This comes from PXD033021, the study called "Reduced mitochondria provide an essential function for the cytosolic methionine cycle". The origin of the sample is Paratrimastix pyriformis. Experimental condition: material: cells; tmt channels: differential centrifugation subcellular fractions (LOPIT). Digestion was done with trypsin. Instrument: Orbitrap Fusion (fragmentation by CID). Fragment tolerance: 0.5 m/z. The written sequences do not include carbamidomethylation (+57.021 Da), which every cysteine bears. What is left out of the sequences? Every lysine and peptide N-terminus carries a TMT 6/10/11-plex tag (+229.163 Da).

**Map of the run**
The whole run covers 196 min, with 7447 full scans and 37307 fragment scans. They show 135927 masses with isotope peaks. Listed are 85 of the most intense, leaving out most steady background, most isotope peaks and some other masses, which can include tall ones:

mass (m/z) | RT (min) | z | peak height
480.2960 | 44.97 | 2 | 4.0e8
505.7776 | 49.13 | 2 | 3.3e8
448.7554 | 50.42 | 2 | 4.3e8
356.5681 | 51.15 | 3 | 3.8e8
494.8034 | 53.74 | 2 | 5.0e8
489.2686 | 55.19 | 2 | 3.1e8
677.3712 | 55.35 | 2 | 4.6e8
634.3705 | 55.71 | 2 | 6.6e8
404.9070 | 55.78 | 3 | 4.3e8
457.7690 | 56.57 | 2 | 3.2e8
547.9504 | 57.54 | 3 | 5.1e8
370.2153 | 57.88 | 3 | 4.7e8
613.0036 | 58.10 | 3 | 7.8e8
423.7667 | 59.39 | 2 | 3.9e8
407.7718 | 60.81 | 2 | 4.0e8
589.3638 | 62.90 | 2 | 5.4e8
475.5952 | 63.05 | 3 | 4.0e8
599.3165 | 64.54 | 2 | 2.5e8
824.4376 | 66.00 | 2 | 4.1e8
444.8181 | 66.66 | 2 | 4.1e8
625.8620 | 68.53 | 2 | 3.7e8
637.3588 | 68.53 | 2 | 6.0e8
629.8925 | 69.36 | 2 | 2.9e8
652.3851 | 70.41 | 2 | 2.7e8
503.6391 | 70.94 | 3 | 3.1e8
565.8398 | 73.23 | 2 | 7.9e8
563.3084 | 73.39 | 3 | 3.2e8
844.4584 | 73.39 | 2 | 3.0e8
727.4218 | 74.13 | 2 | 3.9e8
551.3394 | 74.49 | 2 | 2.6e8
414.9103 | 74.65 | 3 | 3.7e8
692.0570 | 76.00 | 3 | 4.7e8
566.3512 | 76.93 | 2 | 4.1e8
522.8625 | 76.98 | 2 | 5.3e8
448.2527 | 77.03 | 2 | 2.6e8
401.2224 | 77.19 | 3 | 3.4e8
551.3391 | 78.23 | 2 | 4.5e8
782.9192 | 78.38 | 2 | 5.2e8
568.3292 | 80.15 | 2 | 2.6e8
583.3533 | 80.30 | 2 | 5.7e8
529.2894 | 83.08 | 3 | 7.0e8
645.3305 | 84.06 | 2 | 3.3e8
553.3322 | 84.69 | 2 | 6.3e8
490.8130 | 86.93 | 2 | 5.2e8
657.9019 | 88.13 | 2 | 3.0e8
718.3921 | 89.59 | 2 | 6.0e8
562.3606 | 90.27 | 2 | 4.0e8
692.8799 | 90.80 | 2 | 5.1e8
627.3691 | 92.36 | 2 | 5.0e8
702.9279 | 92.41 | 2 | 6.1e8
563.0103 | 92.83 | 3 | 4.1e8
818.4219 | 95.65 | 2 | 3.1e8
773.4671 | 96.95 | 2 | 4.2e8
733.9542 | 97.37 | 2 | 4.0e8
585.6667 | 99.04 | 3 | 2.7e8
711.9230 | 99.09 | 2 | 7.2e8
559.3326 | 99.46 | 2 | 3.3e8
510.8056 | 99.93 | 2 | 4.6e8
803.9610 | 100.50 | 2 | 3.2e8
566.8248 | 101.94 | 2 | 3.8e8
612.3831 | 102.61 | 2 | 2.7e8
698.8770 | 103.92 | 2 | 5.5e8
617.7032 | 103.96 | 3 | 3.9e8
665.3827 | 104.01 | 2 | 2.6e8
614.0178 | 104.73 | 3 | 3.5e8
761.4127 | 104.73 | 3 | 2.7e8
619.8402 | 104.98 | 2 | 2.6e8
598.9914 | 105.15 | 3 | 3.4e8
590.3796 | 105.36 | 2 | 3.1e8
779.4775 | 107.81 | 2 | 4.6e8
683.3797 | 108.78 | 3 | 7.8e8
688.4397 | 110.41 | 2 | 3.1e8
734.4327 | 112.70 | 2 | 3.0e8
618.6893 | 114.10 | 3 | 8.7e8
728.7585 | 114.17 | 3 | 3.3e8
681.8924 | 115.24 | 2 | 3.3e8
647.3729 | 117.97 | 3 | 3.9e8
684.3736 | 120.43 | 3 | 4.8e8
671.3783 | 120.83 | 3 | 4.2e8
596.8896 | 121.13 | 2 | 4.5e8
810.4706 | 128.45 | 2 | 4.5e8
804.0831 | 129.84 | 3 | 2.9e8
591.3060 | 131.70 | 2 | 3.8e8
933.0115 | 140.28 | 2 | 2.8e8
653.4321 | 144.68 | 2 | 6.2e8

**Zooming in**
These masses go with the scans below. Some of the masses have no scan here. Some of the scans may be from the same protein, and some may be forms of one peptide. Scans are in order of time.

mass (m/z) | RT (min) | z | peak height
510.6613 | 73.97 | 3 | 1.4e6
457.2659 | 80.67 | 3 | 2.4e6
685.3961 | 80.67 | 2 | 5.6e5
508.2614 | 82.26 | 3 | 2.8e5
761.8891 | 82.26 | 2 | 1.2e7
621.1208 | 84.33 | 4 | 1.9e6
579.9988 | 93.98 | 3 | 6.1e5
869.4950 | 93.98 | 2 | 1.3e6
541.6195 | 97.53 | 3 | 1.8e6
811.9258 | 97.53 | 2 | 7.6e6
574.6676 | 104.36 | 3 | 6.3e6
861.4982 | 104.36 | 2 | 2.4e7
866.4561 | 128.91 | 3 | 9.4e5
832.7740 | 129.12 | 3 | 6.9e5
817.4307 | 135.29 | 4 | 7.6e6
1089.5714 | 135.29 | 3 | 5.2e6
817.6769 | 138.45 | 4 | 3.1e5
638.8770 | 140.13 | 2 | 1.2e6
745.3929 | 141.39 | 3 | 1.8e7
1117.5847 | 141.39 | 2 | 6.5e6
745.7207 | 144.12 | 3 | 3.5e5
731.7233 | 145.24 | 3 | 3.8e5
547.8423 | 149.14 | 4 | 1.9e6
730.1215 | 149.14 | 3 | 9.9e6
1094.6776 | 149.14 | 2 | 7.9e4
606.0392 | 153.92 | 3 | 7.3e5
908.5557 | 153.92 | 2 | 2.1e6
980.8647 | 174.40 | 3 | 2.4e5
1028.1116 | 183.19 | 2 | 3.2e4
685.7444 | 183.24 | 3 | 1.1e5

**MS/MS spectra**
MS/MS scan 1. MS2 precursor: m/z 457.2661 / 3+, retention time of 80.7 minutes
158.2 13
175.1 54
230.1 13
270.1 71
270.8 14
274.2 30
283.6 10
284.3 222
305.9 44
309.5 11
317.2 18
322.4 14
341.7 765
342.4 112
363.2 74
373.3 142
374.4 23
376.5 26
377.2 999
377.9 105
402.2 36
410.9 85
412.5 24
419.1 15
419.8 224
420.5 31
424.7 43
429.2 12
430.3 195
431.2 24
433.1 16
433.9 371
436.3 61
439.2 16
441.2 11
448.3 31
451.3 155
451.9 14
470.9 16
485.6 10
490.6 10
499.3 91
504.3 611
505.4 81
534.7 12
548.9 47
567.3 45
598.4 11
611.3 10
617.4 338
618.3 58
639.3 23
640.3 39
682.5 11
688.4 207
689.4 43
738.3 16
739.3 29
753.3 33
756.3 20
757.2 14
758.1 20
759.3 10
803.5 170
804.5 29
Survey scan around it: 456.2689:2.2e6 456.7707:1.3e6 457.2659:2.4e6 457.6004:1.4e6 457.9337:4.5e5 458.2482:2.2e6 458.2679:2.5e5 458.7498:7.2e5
Peak annotations:
y1	175.1
y2	274.2
b3++	284.3
b4++	341.7
y3	373.3
y3 isotope	374.4
b5++	377.2
b6-H2O++	424.7
b2	430.3
b2 isotope	431.2
b6++	433.9
precursor-H2O+++	451.3
b7++	499.3
y4	504.3
y4 isotope	505.4
b8++	548.9
b3	567.3
y5	617.4
y5 isotope	618.3
y6	688.4
y6 isotope	689.4
b5	753.3
y7	803.5
y7 isotope	804.5
ID: SLHDAIMVVR
ID confidence: 0.99
Source protein: T-complex protein 1 subunit eta (PAPYR_10108, A0ABQ8U6R9)

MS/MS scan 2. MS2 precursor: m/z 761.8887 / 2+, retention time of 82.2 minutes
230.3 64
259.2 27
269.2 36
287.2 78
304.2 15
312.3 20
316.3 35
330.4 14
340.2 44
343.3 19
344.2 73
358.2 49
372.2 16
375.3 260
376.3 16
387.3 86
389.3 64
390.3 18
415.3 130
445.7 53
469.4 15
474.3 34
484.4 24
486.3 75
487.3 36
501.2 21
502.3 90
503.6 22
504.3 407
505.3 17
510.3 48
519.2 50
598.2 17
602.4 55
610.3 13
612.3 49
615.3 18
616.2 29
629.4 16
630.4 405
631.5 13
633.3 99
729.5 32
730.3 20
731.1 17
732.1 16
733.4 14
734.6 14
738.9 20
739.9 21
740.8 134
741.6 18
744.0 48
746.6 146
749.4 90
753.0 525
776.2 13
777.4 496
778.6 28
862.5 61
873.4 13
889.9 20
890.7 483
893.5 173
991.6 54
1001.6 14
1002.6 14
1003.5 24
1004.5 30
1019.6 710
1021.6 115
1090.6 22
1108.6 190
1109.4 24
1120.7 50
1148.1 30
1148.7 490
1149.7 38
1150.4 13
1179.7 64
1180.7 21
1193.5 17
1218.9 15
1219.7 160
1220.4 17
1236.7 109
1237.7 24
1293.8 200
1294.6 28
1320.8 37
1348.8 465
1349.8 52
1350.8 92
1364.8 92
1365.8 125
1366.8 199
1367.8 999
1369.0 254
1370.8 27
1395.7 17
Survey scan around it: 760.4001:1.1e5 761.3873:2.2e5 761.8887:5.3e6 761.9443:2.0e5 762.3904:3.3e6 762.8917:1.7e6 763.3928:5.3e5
Peak annotations:
a1	259.2
y2	304.2
a2	316.3
b2	344.2
y3-NH3	358.2
y3	375.3
y3 isotope	376.3
a3	387.3
b3	415.3
a4	474.3
b4-H2O	484.4
y4-H2O	486.3
b4	502.3
y4	504.3
y4 isotope	505.3
a5	602.4
b5-H2O	612.3
b5	630.4
b5 isotope	631.5
y5	633.3
y6-NH3	729.5
y6-NH3 isotope	730.3
y6	746.6
a6	749.4
precursor-H2O++	753.0
b6	777.4
b7	890.7
y7	893.5
b8-H2O	1001.6
y8-H2O	1003.5
y8-NH3	1004.5
b8	1019.6
y8	1021.6
y9-H2O	1090.6
y9	1108.6
y9 isotope	1109.4
a9	1120.7
b9	1148.7
b9 isotope	1149.7
y10	1179.7
y10 isotope	1180.7
b10	1219.7
y11	1236.7
y11 isotope	1237.7
a11	1320.8
b11	1348.8
b11 isotope	1349.8
ID: GGASQFIEEAER
ID confidence: 0.99
Source protein: T-complex protein 1 subunit eta (PAPYR_10108, A0ABQ8U6R9)

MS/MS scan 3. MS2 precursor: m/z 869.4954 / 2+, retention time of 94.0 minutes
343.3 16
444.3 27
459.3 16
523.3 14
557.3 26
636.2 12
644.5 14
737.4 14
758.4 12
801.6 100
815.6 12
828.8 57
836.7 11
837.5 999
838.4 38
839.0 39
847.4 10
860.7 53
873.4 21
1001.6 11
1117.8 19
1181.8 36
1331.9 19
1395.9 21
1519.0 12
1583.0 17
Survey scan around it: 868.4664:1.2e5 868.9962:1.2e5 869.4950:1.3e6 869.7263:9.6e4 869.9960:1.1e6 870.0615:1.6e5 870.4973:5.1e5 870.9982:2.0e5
Peak annotations:
b1	343.3
b2	444.3
y2	523.3
b3	557.3
y4	737.4
b5	758.4
precursor-H2O++	860.7
b6	873.4
y9	1181.8
y11	1395.9
ID: ITISNDGATIM[Oxidation]K
ID confidence: 0.90
Source protein: T-complex protein 1 subunit eta (PAPYR_10108, A0ABQ8U6R9)

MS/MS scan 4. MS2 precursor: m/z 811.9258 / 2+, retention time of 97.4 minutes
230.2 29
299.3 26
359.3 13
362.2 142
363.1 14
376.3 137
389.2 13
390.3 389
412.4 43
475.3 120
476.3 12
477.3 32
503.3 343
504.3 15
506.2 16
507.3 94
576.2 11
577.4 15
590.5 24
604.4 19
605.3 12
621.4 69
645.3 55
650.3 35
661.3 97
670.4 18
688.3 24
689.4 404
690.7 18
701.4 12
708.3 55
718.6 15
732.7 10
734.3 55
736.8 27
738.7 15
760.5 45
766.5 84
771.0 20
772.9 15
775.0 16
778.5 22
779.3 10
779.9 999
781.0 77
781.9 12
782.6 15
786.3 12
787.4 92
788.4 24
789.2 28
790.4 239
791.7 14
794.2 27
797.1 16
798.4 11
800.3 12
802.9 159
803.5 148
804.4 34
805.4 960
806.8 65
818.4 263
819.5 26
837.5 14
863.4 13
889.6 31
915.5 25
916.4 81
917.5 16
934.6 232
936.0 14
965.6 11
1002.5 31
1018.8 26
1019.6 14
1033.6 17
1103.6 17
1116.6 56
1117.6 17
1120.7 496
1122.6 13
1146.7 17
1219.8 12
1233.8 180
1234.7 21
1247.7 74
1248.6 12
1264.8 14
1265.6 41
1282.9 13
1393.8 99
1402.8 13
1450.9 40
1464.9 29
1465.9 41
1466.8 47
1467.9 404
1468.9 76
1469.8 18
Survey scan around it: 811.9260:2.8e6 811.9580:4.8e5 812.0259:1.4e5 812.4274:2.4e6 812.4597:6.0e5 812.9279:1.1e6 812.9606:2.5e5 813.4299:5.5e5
Peak annotations:
a1	362.2
y1	376.3
b1	390.3
a2	475.3
b2	503.3
b2 isotope	504.3
y2	507.3
y3	621.4
a3	661.3
b3	689.4
y4	708.3
y5-H2O	787.4
a4	790.4
precursor-H2O++	802.9
y5	805.4
b4	818.4
b4 isotope	819.5
b5	915.5
y6-H2O	916.4
y6-H2O isotope	917.5
y6	934.6
b6	1002.5
b7	1116.6
b7 isotope	1117.6
y7	1120.7
y8	1233.8
y8 isotope	1234.7
b8	1247.7
b8 isotope	1248.6
ID: CIWEPSNMK
ID confidence: 0.99
Source protein: T-complex protein 1 subunit eta (PAPYR_10108, A0ABQ8U6R9)

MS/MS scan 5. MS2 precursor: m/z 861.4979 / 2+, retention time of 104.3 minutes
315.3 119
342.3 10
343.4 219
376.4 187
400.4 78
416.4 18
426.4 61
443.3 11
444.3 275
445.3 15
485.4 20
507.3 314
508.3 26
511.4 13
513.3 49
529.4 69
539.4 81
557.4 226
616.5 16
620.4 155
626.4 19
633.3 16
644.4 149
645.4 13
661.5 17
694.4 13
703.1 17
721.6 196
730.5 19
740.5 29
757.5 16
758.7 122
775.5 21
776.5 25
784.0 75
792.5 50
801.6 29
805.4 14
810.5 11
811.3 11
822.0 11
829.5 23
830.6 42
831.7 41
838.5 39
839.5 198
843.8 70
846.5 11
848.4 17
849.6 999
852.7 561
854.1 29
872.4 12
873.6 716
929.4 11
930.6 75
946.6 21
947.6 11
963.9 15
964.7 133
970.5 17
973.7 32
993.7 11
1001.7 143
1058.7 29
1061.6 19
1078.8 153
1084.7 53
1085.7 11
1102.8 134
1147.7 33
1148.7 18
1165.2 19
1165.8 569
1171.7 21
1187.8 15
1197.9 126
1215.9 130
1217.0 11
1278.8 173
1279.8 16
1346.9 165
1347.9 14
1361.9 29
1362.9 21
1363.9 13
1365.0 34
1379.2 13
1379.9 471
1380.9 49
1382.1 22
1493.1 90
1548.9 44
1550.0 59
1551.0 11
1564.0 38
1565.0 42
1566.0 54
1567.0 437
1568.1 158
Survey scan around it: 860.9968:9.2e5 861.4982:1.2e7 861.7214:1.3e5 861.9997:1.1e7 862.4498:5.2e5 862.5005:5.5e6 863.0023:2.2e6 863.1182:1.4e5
Against scan 3, the neutral mass is about 16.00 Da lighter. The peaks in common include that scan's b1, b2, b3, b5 and b6. Shifted by that mass: scan 3's y2 to 507.3, y4 to 721.6, y9 to 1165.8, y11 to 1379.9.
Peak annotations:
a1	315.3
b1	343.4
y1	376.4
b2-H2O	426.4
b2	444.3
b2 isotope	445.3
y2	507.3
y2 isotope	508.3
a3	529.4
b3-H2O	539.4
b3	557.4
y3	620.4
b4	644.4
b4 isotope	645.4
y4	721.6
b5-H2O	740.5
b5	758.7
y5	792.5
y6	849.6
precursor-H2O++	852.7
b6	873.6
b7	930.6
y7-H2O	946.6
y7-H2O isotope	947.6
y7	964.7
a8	973.7
b8	1001.7
y8	1078.8
b9-H2O	1084.7
b9	1102.8
y9-H2O	1147.7
y9	1165.8
b10-H2O	1197.9
b10	1215.9
b10 isotope	1217.0
y10	1278.8
y10 isotope	1279.8
b11	1346.9
b11 isotope	1347.9
y11-H2O	1361.9
y11	1379.9
y11 isotope	1380.9
ID: ITISNDGATIMK
ID confidence: 0.99
Source protein: T-complex protein 1 subunit eta (PAPYR_10108, A0ABQ8U6R9)

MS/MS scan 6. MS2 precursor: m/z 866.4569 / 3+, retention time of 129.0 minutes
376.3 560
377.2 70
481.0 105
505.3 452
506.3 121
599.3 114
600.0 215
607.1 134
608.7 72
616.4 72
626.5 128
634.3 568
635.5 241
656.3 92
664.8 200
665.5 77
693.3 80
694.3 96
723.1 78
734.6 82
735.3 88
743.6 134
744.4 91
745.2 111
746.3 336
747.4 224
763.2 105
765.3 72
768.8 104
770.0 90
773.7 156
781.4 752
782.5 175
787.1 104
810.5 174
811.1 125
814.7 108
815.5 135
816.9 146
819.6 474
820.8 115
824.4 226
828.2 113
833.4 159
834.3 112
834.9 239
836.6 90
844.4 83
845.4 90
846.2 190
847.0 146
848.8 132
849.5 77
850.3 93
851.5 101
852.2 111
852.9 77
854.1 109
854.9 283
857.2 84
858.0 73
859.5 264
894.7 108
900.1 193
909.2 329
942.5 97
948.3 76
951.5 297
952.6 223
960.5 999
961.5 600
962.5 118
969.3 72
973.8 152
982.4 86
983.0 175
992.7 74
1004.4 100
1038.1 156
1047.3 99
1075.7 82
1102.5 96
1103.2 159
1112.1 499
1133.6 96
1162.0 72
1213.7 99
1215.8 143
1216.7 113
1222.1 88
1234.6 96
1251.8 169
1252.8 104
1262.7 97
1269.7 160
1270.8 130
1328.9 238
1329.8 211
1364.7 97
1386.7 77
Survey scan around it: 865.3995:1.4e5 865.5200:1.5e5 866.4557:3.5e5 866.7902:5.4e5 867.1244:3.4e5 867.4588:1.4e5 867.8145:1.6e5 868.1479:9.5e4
Peak annotations:
y1	376.3
y1 isotope	377.2
y2	505.3
y2 isotope	506.3
b10++	608.7
y3-H2O	616.4
y3	634.3
b11++	664.8
b12++	693.3
b5	746.3
y4	781.4
y4 isotope	782.5
y13++	819.6
b6	859.5
b16-H2O++	900.1
b16++	909.2
b7-H2O	942.5
y6	951.5
y6 isotope	952.6
b7	960.5
b7 isotope	961.5
b18++	1047.3
y9	1269.7
y9 isotope	1270.8
ID: TSVNDITPSALGTCGLFEEK
ID confidence: 0.99
Source protein: T-complex protein 1 subunit eta (PAPYR_10108, A0ABQ8U6R9)

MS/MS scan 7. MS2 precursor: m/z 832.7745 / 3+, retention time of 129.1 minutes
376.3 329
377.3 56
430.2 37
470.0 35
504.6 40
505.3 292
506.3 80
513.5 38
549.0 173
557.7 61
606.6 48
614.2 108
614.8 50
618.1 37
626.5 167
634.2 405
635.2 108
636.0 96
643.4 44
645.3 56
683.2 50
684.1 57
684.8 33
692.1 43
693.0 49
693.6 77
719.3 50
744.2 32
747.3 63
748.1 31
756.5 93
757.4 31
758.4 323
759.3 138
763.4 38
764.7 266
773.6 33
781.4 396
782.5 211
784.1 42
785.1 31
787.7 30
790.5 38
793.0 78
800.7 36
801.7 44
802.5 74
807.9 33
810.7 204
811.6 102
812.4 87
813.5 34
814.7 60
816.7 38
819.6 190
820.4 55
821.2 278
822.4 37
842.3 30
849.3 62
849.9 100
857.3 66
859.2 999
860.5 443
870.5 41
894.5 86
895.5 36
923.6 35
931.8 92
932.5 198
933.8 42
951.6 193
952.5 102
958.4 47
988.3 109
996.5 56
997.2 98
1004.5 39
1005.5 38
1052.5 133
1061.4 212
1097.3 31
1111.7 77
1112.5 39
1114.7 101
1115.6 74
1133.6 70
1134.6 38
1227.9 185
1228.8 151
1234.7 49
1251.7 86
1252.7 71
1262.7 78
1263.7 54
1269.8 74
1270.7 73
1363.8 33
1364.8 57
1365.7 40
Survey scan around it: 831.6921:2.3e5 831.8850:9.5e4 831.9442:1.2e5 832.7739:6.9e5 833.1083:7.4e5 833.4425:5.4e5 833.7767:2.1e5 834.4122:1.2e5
Relative to scan 6, the neutral mass is about 101.05 Da lighter. The peaks in common include that scan's y1, y2, y3, y4, y6 and y13++. Shifted by that mass, divided by the ion's charge: scan 6's b5 to 645.3 (b4 here), b6 to 758.4 (b5 here), b11++ to 614.2 (b10++ here).
Peak annotations:
y1	376.3
y1 isotope	377.3
y2	505.3
y2 isotope	506.3
b9-H2O++	549.0
b10++	614.2
y3	634.2
b4	645.3
b5	758.4
b5 isotope	759.3
y4-H2O	763.4
y4	781.4
y4 isotope	782.5
y13++	819.6
y5	894.5
y5 isotope	895.5
b16++	931.8
y6	951.6
y6 isotope	952.5
b18++	1061.4
y7	1111.7
y7 isotope	1112.5
b9	1114.7
b9 isotope	1115.6
b10	1227.9
b10 isotope	1228.8
ID: SVNDITPSALGTCGLFEEK
ID confidence: 0.99
Source protein: T-complex protein 1 subunit eta (PAPYR_10108, A0ABQ8U6R9)

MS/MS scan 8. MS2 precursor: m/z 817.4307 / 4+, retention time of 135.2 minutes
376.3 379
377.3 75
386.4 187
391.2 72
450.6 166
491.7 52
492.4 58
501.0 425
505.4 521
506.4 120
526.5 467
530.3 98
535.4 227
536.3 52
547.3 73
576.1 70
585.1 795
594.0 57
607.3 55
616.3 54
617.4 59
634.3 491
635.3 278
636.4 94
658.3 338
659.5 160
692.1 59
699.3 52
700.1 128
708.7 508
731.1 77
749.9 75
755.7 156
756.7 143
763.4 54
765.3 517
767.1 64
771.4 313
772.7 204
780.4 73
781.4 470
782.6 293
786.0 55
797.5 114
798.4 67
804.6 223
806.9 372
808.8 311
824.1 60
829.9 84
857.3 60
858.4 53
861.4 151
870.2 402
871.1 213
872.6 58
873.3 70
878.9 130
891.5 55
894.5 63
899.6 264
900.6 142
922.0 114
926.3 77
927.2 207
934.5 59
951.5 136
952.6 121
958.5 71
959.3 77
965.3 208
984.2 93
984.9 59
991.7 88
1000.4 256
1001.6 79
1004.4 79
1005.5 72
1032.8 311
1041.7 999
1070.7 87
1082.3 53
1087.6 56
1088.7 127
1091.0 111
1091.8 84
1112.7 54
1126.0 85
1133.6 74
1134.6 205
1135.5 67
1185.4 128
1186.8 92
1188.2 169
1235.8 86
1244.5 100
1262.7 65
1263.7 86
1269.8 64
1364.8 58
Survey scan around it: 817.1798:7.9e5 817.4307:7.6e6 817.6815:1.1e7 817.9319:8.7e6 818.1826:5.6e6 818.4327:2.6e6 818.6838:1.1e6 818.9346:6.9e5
Compared with scan 6, the neutral mass is about 669.34 Da heavier. The peaks in common include that scan's y1, y2, y3, y4, y6 and y9.
Peak annotations:
y1	376.3
y1 isotope	377.3
y4++	391.2
y2	505.4
y2 isotope	506.4
b4	530.3
y3-H2O	616.3
y3-NH3	617.4
y3	634.3
b5	658.3
b5 isotope	659.5
y4-H2O	763.4
b13++	765.3
b6	771.4
y4	781.4
y4 isotope	782.6
y14++	870.2
y5	894.5
b7	899.6
b7 isotope	900.6
y6	951.5
y16++	984.2
b9	1087.6
y18++	1091.0
y9	1269.8
y10-H2O	1364.8
ID: ATGAQIQTSVNDITPSALGTCGLFEEK
ID confidence: 0.99
Source protein: T-complex protein 1 subunit eta (PAPYR_10108, A0ABQ8U6R9)

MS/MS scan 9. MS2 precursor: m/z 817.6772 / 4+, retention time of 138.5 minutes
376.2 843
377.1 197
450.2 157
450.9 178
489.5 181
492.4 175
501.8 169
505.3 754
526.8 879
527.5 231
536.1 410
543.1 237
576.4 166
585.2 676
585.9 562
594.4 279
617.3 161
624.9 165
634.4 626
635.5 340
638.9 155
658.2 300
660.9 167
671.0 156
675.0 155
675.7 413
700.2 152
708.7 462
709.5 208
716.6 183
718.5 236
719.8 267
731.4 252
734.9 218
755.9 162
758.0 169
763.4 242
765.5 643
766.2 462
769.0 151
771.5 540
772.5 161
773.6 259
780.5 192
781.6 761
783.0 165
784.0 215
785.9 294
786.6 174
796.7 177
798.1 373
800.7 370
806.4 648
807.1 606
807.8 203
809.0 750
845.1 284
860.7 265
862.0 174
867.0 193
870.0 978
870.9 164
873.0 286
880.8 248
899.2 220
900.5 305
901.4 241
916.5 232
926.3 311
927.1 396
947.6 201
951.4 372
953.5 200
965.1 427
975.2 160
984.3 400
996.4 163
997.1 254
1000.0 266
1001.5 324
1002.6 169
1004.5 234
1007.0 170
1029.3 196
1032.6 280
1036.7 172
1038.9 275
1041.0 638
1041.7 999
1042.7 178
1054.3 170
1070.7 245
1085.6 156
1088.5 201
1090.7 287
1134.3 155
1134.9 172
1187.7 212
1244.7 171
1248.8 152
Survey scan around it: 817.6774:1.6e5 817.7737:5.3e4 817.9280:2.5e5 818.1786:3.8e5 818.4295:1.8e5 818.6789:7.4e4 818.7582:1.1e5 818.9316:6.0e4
Relative to scan 8, the neutral mass is about 0.99 Da heavier. The peaks in common include that scan's y1, y2, y3, y4, y6, y14++, y16++ and y18++.
Peak annotations:
y1	376.2
y1 isotope	377.1
y2	505.3
y3-NH3	617.3
y3	634.4
y3 isotope	635.5
b5	658.2
y4-H2O	763.4
b13++	765.5
b6	771.5
b6 isotope	772.5
y4	781.6
y14++	870.0
b7	900.5
y6	951.4
y16++	984.3
b18++	1000.0
b8	1001.5
b8 isotope	1002.6
y17++	1041.0
b9	1088.5
y18++	1090.7
y19++	1134.3
b10 or b22++	1187.7
ID: ATGAQIQ[Deamidated]TSVNDITPSALGTCGLFEEK
ID confidence: 0.75
Runners-up: ATGAQ[Deamidated]IQTSVNDITPSALGTCGLFEEK (prob. 0.20)
The peaks do not settle the modification site.
Source protein: T-complex protein 1 subunit eta (PAPYR_10108, A0ABQ8U6R9)

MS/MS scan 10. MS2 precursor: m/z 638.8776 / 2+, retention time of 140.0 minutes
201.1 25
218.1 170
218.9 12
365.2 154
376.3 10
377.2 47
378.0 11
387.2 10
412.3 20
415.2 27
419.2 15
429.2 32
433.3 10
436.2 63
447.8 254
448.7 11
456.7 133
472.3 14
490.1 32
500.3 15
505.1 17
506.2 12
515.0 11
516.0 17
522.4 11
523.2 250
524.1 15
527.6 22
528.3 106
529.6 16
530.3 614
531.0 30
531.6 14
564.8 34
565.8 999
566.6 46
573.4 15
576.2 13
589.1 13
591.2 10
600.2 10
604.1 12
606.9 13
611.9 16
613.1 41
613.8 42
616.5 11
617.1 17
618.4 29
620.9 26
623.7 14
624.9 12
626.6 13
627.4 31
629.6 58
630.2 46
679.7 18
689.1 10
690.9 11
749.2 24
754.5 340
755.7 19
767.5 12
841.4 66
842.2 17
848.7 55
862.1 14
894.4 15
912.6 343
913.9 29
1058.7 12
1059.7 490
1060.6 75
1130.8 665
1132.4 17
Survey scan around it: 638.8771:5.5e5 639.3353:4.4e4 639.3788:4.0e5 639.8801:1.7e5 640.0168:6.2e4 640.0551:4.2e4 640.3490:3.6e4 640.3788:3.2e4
Peak annotations:
y2-NH3	201.1
y2	218.1
y3	365.2
b2	415.2
y4	436.2
y5	523.2
y5 isotope	524.1
b3	528.3
y6-H2O	618.4
b5	754.5
b5 isotope	755.7
b6	841.4
b7	912.6
b8	1059.7
b8 isotope	1060.6
b9	1130.8
ID: GQLIISAFAQ
ID confidence: 0.99
Source protein: T-complex protein 1 subunit eta (PAPYR_10108, A0ABQ8U6R9)

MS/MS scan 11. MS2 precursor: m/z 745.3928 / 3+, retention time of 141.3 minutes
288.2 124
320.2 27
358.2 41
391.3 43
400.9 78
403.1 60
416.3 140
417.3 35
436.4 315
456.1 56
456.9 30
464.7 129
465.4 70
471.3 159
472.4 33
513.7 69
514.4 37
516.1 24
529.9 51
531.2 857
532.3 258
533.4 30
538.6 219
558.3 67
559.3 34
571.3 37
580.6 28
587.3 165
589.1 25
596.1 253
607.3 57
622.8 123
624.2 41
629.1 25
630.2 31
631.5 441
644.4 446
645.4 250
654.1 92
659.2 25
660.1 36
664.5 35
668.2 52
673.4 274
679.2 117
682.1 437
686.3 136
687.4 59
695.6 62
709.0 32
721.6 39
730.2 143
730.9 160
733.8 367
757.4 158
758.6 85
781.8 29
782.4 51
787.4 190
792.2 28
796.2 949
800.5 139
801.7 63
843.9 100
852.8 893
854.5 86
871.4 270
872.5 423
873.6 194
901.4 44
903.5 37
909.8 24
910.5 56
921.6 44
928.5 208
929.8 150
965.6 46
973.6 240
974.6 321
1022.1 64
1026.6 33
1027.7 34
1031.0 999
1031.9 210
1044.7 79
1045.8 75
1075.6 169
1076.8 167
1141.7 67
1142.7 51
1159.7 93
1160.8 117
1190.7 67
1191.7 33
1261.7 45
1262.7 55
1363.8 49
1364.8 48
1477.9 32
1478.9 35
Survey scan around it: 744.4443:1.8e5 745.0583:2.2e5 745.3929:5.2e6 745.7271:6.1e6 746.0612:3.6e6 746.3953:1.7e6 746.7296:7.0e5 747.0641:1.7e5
Peak annotations:
y2	288.2
b1	358.2
y3	416.3
y3 isotope	417.3
b7++	464.7
b2	471.3
b2 isotope	472.4
y4	531.2
y4 isotope	532.3
b3	558.3
b9-H2O++ or b9-NH3++	587.3
b9++	596.1
b10-H2O++ or b10-NH3++	622.8
b10++	631.5
y5	644.4
y5 isotope	645.4
y11++	654.1
b11++ or y12++	682.1
b4	686.3
b4 isotope	687.4
y6	757.4
y6 isotope	758.6
b5-H2O	782.4
b13++	796.2
b5	800.5
b14++	852.8
b6-NH3 or y7-H2O	854.5
b6	871.4
y7	872.5
y7 isotope	873.6
b7	928.5
y8	973.6
b17++	1031.0
y9	1044.7
b8	1075.6
y10	1159.7
b9	1190.7
b9 isotope	1191.7
b10	1261.7
y12	1363.8
y12 isotope	1364.8
ID: QLSQNAGFDATDILDQLR
ID confidence: 0.99
Source protein: T-complex protein 1 subunit eta (PAPYR_10108, A0ABQ8U6R9)

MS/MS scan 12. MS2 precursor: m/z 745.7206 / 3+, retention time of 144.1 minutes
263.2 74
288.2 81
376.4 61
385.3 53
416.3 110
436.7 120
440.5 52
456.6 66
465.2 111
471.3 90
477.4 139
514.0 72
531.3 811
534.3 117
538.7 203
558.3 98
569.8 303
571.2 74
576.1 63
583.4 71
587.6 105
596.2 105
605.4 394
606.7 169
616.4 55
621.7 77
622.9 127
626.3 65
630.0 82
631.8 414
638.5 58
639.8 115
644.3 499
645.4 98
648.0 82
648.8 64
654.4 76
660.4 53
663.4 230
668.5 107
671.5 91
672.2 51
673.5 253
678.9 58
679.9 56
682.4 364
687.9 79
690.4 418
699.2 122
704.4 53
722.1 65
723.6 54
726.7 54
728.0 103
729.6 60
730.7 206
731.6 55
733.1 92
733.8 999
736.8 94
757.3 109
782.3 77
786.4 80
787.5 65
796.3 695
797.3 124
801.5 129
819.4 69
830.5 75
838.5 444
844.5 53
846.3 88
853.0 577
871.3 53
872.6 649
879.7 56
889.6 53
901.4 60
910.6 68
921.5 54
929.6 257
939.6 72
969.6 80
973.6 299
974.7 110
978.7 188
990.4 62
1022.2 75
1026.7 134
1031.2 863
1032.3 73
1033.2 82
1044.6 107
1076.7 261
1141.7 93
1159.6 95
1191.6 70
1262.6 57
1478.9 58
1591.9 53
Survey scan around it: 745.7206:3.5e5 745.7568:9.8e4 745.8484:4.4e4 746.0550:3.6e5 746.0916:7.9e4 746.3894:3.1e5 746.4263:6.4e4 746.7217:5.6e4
Relative to scan 11, this peptide measures about 0.98 Da heavier. The peaks in common include scan 11's b17++, y2, y3, y4, y5, y8, y9 and y10.
Peak annotations:
y2	288.2
y3	416.3
b2	471.3
y4	531.3
b3	558.3
b9-H2O++	587.6
b9++	596.2
b10-H2O++	622.9
b10++	631.8
y5	644.3
y5 isotope	645.4
b4-H2O	668.5
b11-H2O++ or y12-H2O++	673.5
y12++ or b11++	682.4
b13++	796.3
b5	801.5
b14++	853.0
y7 or b6	872.6
b15++	910.6
b7	929.6
y17++	939.6
y8	973.6
b17-H2O++	1022.2
b17++	1031.2
y9	1044.6
b8	1076.7
y10-H2O	1141.7
y10	1159.6
b9	1191.6
b10	1262.6
b12	1478.9
b13	1591.9
ID: QLSQN[Deamidated]AGFDATDILDQLR
ID confidence: 0.70
Runners-up: QLSQ[Deamidated]NAGFDATDILDQLR (prob. 0.20); Q[Deamidated]LSQNAGFDATDILDQLR (prob. 0.10)
The peaks do not settle the modification site.
Source protein: T-complex protein 1 subunit eta (PAPYR_10108, A0ABQ8U6R9)

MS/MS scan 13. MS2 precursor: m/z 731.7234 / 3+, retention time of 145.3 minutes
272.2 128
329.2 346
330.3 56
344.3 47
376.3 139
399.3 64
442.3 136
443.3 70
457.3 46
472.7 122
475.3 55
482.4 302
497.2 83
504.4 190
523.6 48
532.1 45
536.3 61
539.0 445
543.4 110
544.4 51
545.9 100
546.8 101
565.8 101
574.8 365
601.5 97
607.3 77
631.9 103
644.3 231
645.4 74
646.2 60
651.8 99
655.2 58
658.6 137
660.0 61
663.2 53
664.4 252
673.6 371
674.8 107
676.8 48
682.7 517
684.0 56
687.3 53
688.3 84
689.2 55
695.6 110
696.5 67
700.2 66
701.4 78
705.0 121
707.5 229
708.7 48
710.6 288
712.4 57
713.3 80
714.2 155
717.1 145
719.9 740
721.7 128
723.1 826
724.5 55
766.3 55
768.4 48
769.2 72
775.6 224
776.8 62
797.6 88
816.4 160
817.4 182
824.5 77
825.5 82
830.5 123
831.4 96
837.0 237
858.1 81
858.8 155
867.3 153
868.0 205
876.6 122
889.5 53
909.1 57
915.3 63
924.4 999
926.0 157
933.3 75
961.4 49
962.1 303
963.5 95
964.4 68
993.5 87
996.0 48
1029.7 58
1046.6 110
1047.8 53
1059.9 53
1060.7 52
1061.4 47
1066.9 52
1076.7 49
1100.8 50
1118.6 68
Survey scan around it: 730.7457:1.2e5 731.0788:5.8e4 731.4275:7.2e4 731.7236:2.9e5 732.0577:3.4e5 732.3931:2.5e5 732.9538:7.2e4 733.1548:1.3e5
Peak annotations:
y2	272.2
y3	329.2
y4	442.3
b2	457.3
b6++	482.4
b7++	539.0
y5	543.4
y5 isotope	544.4
b9++	631.9
y6	644.3
y6 isotope	645.4
b10-H2O++	673.6
b10++	682.7
b4	688.3
b11-H2O++	723.1
b12++	775.6
b5	816.4
y8	830.5
b14++	876.6
y17++	926.0
b6	963.5
b6 isotope	964.4
y10	1046.6
y10 isotope	1047.8
b7	1076.7
ID: INACQFLADTVSTTLGPR
ID confidence: 0.90
Source protein: T-complex protein 1 subunit eta (PAPYR_10108, A0ABQ8U6R9)

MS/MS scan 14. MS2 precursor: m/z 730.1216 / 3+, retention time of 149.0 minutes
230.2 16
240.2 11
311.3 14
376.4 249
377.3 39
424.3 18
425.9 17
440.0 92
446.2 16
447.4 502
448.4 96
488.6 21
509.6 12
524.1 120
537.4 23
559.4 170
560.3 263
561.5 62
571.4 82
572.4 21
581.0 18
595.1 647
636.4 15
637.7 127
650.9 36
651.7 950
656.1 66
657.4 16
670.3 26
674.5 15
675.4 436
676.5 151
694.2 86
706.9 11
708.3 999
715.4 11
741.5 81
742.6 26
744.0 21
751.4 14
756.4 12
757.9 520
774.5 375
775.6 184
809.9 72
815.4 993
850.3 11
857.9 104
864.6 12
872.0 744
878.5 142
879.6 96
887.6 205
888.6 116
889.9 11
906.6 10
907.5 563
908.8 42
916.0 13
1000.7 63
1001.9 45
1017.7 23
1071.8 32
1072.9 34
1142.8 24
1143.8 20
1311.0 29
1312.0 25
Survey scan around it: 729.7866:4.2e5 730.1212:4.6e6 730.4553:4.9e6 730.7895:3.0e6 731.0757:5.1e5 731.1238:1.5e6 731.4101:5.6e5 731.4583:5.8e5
Peak annotations:
y1	376.4
y1 isotope	377.3
b6++	440.0
y2	447.4
y2 isotope	448.4
b7++	488.6
b8++	524.1
b9++	559.4
y3	560.3
b3	571.4
b3 isotope	572.4
b10++	595.1
b11++	651.7
y11++	656.1
b4	670.3
y4	675.4
y4 isotope	676.5
b12++	708.3
b5	741.5
b5 isotope	742.6
b13++	757.9
y5	774.5
y5 isotope	775.6
b14++	815.4
b15++	872.0
b6	878.5
b6 isotope	879.6
y6	887.6
y6 isotope	888.6
b16++	907.5
y7	1000.7
y7 isotope	1001.9
y8	1071.8
y9	1142.8
y9 isotope	1143.8
y11	1311.0
y11 isotope	1312.0
ID: LLDVAHPAAALLVDIAK
ID confidence: 0.99
Source protein: T-complex protein 1 subunit eta (PAPYR_10108, A0ABQ8U6R9)

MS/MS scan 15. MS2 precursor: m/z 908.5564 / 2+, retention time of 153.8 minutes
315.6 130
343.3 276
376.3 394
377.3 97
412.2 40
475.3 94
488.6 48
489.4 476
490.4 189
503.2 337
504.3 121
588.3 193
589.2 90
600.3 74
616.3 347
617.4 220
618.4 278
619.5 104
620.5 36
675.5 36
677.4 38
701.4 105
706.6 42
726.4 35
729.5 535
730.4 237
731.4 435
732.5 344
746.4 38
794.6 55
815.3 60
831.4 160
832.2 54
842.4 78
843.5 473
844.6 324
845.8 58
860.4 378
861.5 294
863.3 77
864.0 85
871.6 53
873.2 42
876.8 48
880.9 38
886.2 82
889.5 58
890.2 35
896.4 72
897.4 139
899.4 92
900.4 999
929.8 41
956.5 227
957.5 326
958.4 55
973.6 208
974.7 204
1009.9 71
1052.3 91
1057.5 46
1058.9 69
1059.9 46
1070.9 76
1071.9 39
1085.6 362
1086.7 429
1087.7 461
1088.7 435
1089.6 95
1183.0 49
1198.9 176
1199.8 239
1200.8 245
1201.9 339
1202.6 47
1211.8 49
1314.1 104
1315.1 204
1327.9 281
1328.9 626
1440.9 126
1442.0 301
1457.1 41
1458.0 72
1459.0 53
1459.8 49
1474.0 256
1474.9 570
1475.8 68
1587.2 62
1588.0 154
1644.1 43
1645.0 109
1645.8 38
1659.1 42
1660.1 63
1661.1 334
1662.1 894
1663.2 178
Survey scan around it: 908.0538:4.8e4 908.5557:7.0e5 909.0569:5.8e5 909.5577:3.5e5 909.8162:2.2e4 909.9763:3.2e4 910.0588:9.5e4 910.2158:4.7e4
Peak annotations:
b1	343.3
y1	376.3
y1 isotope	377.3
a2	475.3
y2	489.4
y2 isotope	490.4
b2	503.2
b2 isotope	504.3
a3	588.3
y3-H2O	600.3
b3	616.3
y3	618.4
y3 isotope	619.5
a4	701.4
b4	729.5
b4 isotope	730.4
y4	731.4
y5-H2O	842.4
b5	843.5
b5 isotope	844.6
y5	860.4
precursor-H2O++	899.4
precursor-NH3++	900.4
b6	956.5
y6	973.6
b7	1085.6
y7	1087.7
b8	1198.9
y8	1200.8
b9	1327.9
b10	1440.9
y10	1474.0
ID: ICLLNLELELK
ID confidence: 0.99
Source protein: T-complex protein 1 subunit eta (PAPYR_10108, A0ABQ8U6R9)

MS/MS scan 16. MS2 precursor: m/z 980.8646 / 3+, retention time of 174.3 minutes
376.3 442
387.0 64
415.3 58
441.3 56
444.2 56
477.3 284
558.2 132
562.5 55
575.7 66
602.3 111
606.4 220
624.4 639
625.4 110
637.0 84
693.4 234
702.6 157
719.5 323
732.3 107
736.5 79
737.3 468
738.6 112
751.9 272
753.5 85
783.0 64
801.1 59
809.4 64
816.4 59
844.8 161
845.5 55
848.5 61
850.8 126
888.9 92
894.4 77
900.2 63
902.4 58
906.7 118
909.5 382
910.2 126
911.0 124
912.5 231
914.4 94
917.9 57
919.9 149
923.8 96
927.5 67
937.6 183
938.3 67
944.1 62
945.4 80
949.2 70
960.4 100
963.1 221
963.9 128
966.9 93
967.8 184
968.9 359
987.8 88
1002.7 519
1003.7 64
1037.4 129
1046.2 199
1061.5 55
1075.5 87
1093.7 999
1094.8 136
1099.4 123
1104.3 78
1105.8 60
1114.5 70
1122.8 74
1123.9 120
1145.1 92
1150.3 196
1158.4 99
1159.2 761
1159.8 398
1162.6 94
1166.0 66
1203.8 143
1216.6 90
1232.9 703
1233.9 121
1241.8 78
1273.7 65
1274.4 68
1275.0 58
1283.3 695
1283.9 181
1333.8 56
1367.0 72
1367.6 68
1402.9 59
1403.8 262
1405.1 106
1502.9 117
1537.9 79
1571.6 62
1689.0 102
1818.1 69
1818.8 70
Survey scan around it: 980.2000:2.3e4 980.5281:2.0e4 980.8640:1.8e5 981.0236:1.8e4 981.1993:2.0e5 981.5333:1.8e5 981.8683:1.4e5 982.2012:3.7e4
Peak annotations:
y1	376.3
b2	444.2
y2	477.3
b3	558.2
y7++	562.5
y3-H2O	606.4
y3	624.4
y3 isotope	625.4
b10-H2O++	693.4
b10++	702.6
y4-H2O or y10++	719.5
y4	737.3
b11++	751.9
b12++	809.4
b13++	844.8
b6-H2O	894.4
b14++	909.5
b6	912.5
y6	937.6
b15++	1002.7
b16++	1046.2
b7	1075.5
b17-H2O++	1093.7
y7	1123.9
b18-H2O++	1150.3
b18++	1159.2
b8	1203.8
b19++	1232.9
b20-H2O++	1274.4
b20++	1283.3
b10	1403.8
b11	1502.9
y11	1537.9
b13	1689.0
ID: ITNPEQYQSIVDAEWSIIFTK
ID confidence: 0.99
Source protein: T-complex protein 1 subunit eta (PAPYR_10108, A0ABQ8U6R9)

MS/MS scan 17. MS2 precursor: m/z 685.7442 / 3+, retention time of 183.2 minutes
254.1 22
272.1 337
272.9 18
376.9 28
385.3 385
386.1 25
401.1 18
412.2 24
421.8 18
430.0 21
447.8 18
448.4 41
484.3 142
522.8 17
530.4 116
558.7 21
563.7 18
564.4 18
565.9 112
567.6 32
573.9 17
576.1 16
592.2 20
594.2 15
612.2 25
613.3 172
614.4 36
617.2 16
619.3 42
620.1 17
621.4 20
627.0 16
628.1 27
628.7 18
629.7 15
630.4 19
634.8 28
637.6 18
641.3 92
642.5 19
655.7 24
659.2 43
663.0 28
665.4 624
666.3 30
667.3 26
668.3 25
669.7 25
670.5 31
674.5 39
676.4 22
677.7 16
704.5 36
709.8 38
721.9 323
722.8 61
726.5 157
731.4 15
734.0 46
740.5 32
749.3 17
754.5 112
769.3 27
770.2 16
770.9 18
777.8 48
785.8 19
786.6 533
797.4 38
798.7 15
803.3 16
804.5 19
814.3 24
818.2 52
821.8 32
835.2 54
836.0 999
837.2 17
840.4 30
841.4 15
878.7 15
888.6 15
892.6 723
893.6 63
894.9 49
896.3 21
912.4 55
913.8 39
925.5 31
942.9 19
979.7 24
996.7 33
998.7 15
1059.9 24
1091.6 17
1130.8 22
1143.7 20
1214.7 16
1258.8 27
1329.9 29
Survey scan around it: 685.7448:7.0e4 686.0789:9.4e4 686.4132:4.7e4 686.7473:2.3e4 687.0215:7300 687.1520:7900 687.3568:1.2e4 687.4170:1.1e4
Relative to scan 10, this peptide measures about 778.47 Da heavier. The peaks in common include scan 10's b5, b7 and b9. Moved by the same mass: scan 10's y2 to 996.7 (y9 here), y3 to 1143.7 (y10 here).
Peak annotations:
y2-H2O	254.1
y2	272.1
y3	385.3
y3 isotope	386.1
y4	484.3
b8++	530.4
b9++	565.9
y5	613.3
y5 isotope	614.4
b4	641.3
b4 isotope	642.5
b11++	665.4
b12++	721.9
y6	726.5
b5	754.5
b13++	786.6
y7	797.4
b14++	836.0
b15++	892.6
b7	912.4
y8	925.5
y9	996.7
b9	1130.8
y10	1143.7
b10	1258.8
b11	1329.9
ID: GQLIISAFAQALEVIPR
ID confidence: 0.99
Source protein: T-complex protein 1 subunit eta (PAPYR_10108, A0ABQ8U6R9)

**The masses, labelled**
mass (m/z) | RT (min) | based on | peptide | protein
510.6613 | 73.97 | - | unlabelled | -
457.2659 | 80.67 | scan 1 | SLHDAIMVVR | T-complex protein 1 subunit eta (A0ABQ8U6R9)
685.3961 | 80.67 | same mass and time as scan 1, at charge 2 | SLHDAIMVVR | T-complex protein 1 subunit eta (A0ABQ8U6R9)
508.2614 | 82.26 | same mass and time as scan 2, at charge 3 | GGASQFIEEAER | T-complex protein 1 subunit eta (A0ABQ8U6R9)
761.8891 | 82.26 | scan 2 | GGASQFIEEAER | T-complex protein 1 subunit eta (A0ABQ8U6R9)
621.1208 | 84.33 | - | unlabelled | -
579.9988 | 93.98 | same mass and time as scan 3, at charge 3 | ITISNDGATIM[Oxidation]K | T-complex protein 1 subunit eta (A0ABQ8U6R9)
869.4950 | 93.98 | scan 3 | ITISNDGATIM[Oxidation]K | T-complex protein 1 subunit eta (A0ABQ8U6R9)
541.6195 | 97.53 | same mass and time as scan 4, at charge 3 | CIWEPSNMK | T-complex protein 1 subunit eta (A0ABQ8U6R9)
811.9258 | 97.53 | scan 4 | CIWEPSNMK | T-complex protein 1 subunit eta (A0ABQ8U6R9)
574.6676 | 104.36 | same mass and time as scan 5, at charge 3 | ITISNDGATIMK | T-complex protein 1 subunit eta (A0ABQ8U6R9)
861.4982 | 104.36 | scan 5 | ITISNDGATIMK | T-complex protein 1 subunit eta (A0ABQ8U6R9)
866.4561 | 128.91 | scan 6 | TSVNDITPSALGTCGLFEEK | T-complex protein 1 subunit eta (A0ABQ8U6R9)
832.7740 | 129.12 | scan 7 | SVNDITPSALGTCGLFEEK | T-complex protein 1 subunit eta (A0ABQ8U6R9)
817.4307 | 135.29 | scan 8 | ATGAQIQTSVNDITPSALGTCGLFEEK | T-complex protein 1 subunit eta (A0ABQ8U6R9)
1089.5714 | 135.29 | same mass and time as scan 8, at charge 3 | ATGAQIQTSVNDITPSALGTCGLFEEK | T-complex protein 1 subunit eta (A0ABQ8U6R9)
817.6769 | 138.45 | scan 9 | ATGAQIQ[Deamidated]TSVNDITPSALGTCGLFEEK (site uncertain) | T-complex protein 1 subunit eta (A0ABQ8U6R9)
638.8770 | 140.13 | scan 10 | GQLIISAFAQ | T-complex protein 1 subunit eta (A0ABQ8U6R9)
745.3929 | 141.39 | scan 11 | QLSQNAGFDATDILDQLR | T-complex protein 1 subunit eta (A0ABQ8U6R9)
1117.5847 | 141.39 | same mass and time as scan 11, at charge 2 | QLSQNAGFDATDILDQLR | T-complex protein 1 subunit eta (A0ABQ8U6R9)
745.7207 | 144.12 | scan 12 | QLSQN[Deamidated]AGFDATDILDQLR (site uncertain) | T-complex protein 1 subunit eta (A0ABQ8U6R9)
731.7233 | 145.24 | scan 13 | INACQFLADTVSTTLGPR | T-complex protein 1 subunit eta (A0ABQ8U6R9)
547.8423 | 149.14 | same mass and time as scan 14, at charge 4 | LLDVAHPAAALLVDIAK | T-complex protein 1 subunit eta (A0ABQ8U6R9)
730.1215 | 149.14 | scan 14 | LLDVAHPAAALLVDIAK | T-complex protein 1 subunit eta (A0ABQ8U6R9)
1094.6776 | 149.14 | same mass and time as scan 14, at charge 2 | LLDVAHPAAALLVDIAK | T-complex protein 1 subunit eta (A0ABQ8U6R9)
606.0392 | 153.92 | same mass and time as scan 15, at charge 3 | ICLLNLELELK | T-complex protein 1 subunit eta (A0ABQ8U6R9)
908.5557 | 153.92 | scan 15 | ICLLNLELELK | T-complex protein 1 subunit eta (A0ABQ8U6R9)
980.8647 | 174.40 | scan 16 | ITNPEQYQSIVDAEWSIIFTK | T-complex protein 1 subunit eta (A0ABQ8U6R9)
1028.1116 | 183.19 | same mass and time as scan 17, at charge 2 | GQLIISAFAQALEVIPR | T-complex protein 1 subunit eta (A0ABQ8U6R9)
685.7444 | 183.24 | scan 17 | GQLIISAFAQALEVIPR | T-complex protein 1 subunit eta (A0ABQ8U6R9)

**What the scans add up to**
- Scans 1, 2, 3, 4, 5, 6, 7, 8, 9, 10, 11, 12, 13, 14, 15, 16 and 17: 14 peptides of T-complex protein 1 subunit eta (PAPYR_10108, A0ABQ8U6R9). These scans cover residues 4-21, 34-62, 215-225, 235-255, 303-329, 354-375, 409-443 and 469-477 of its 537 residues.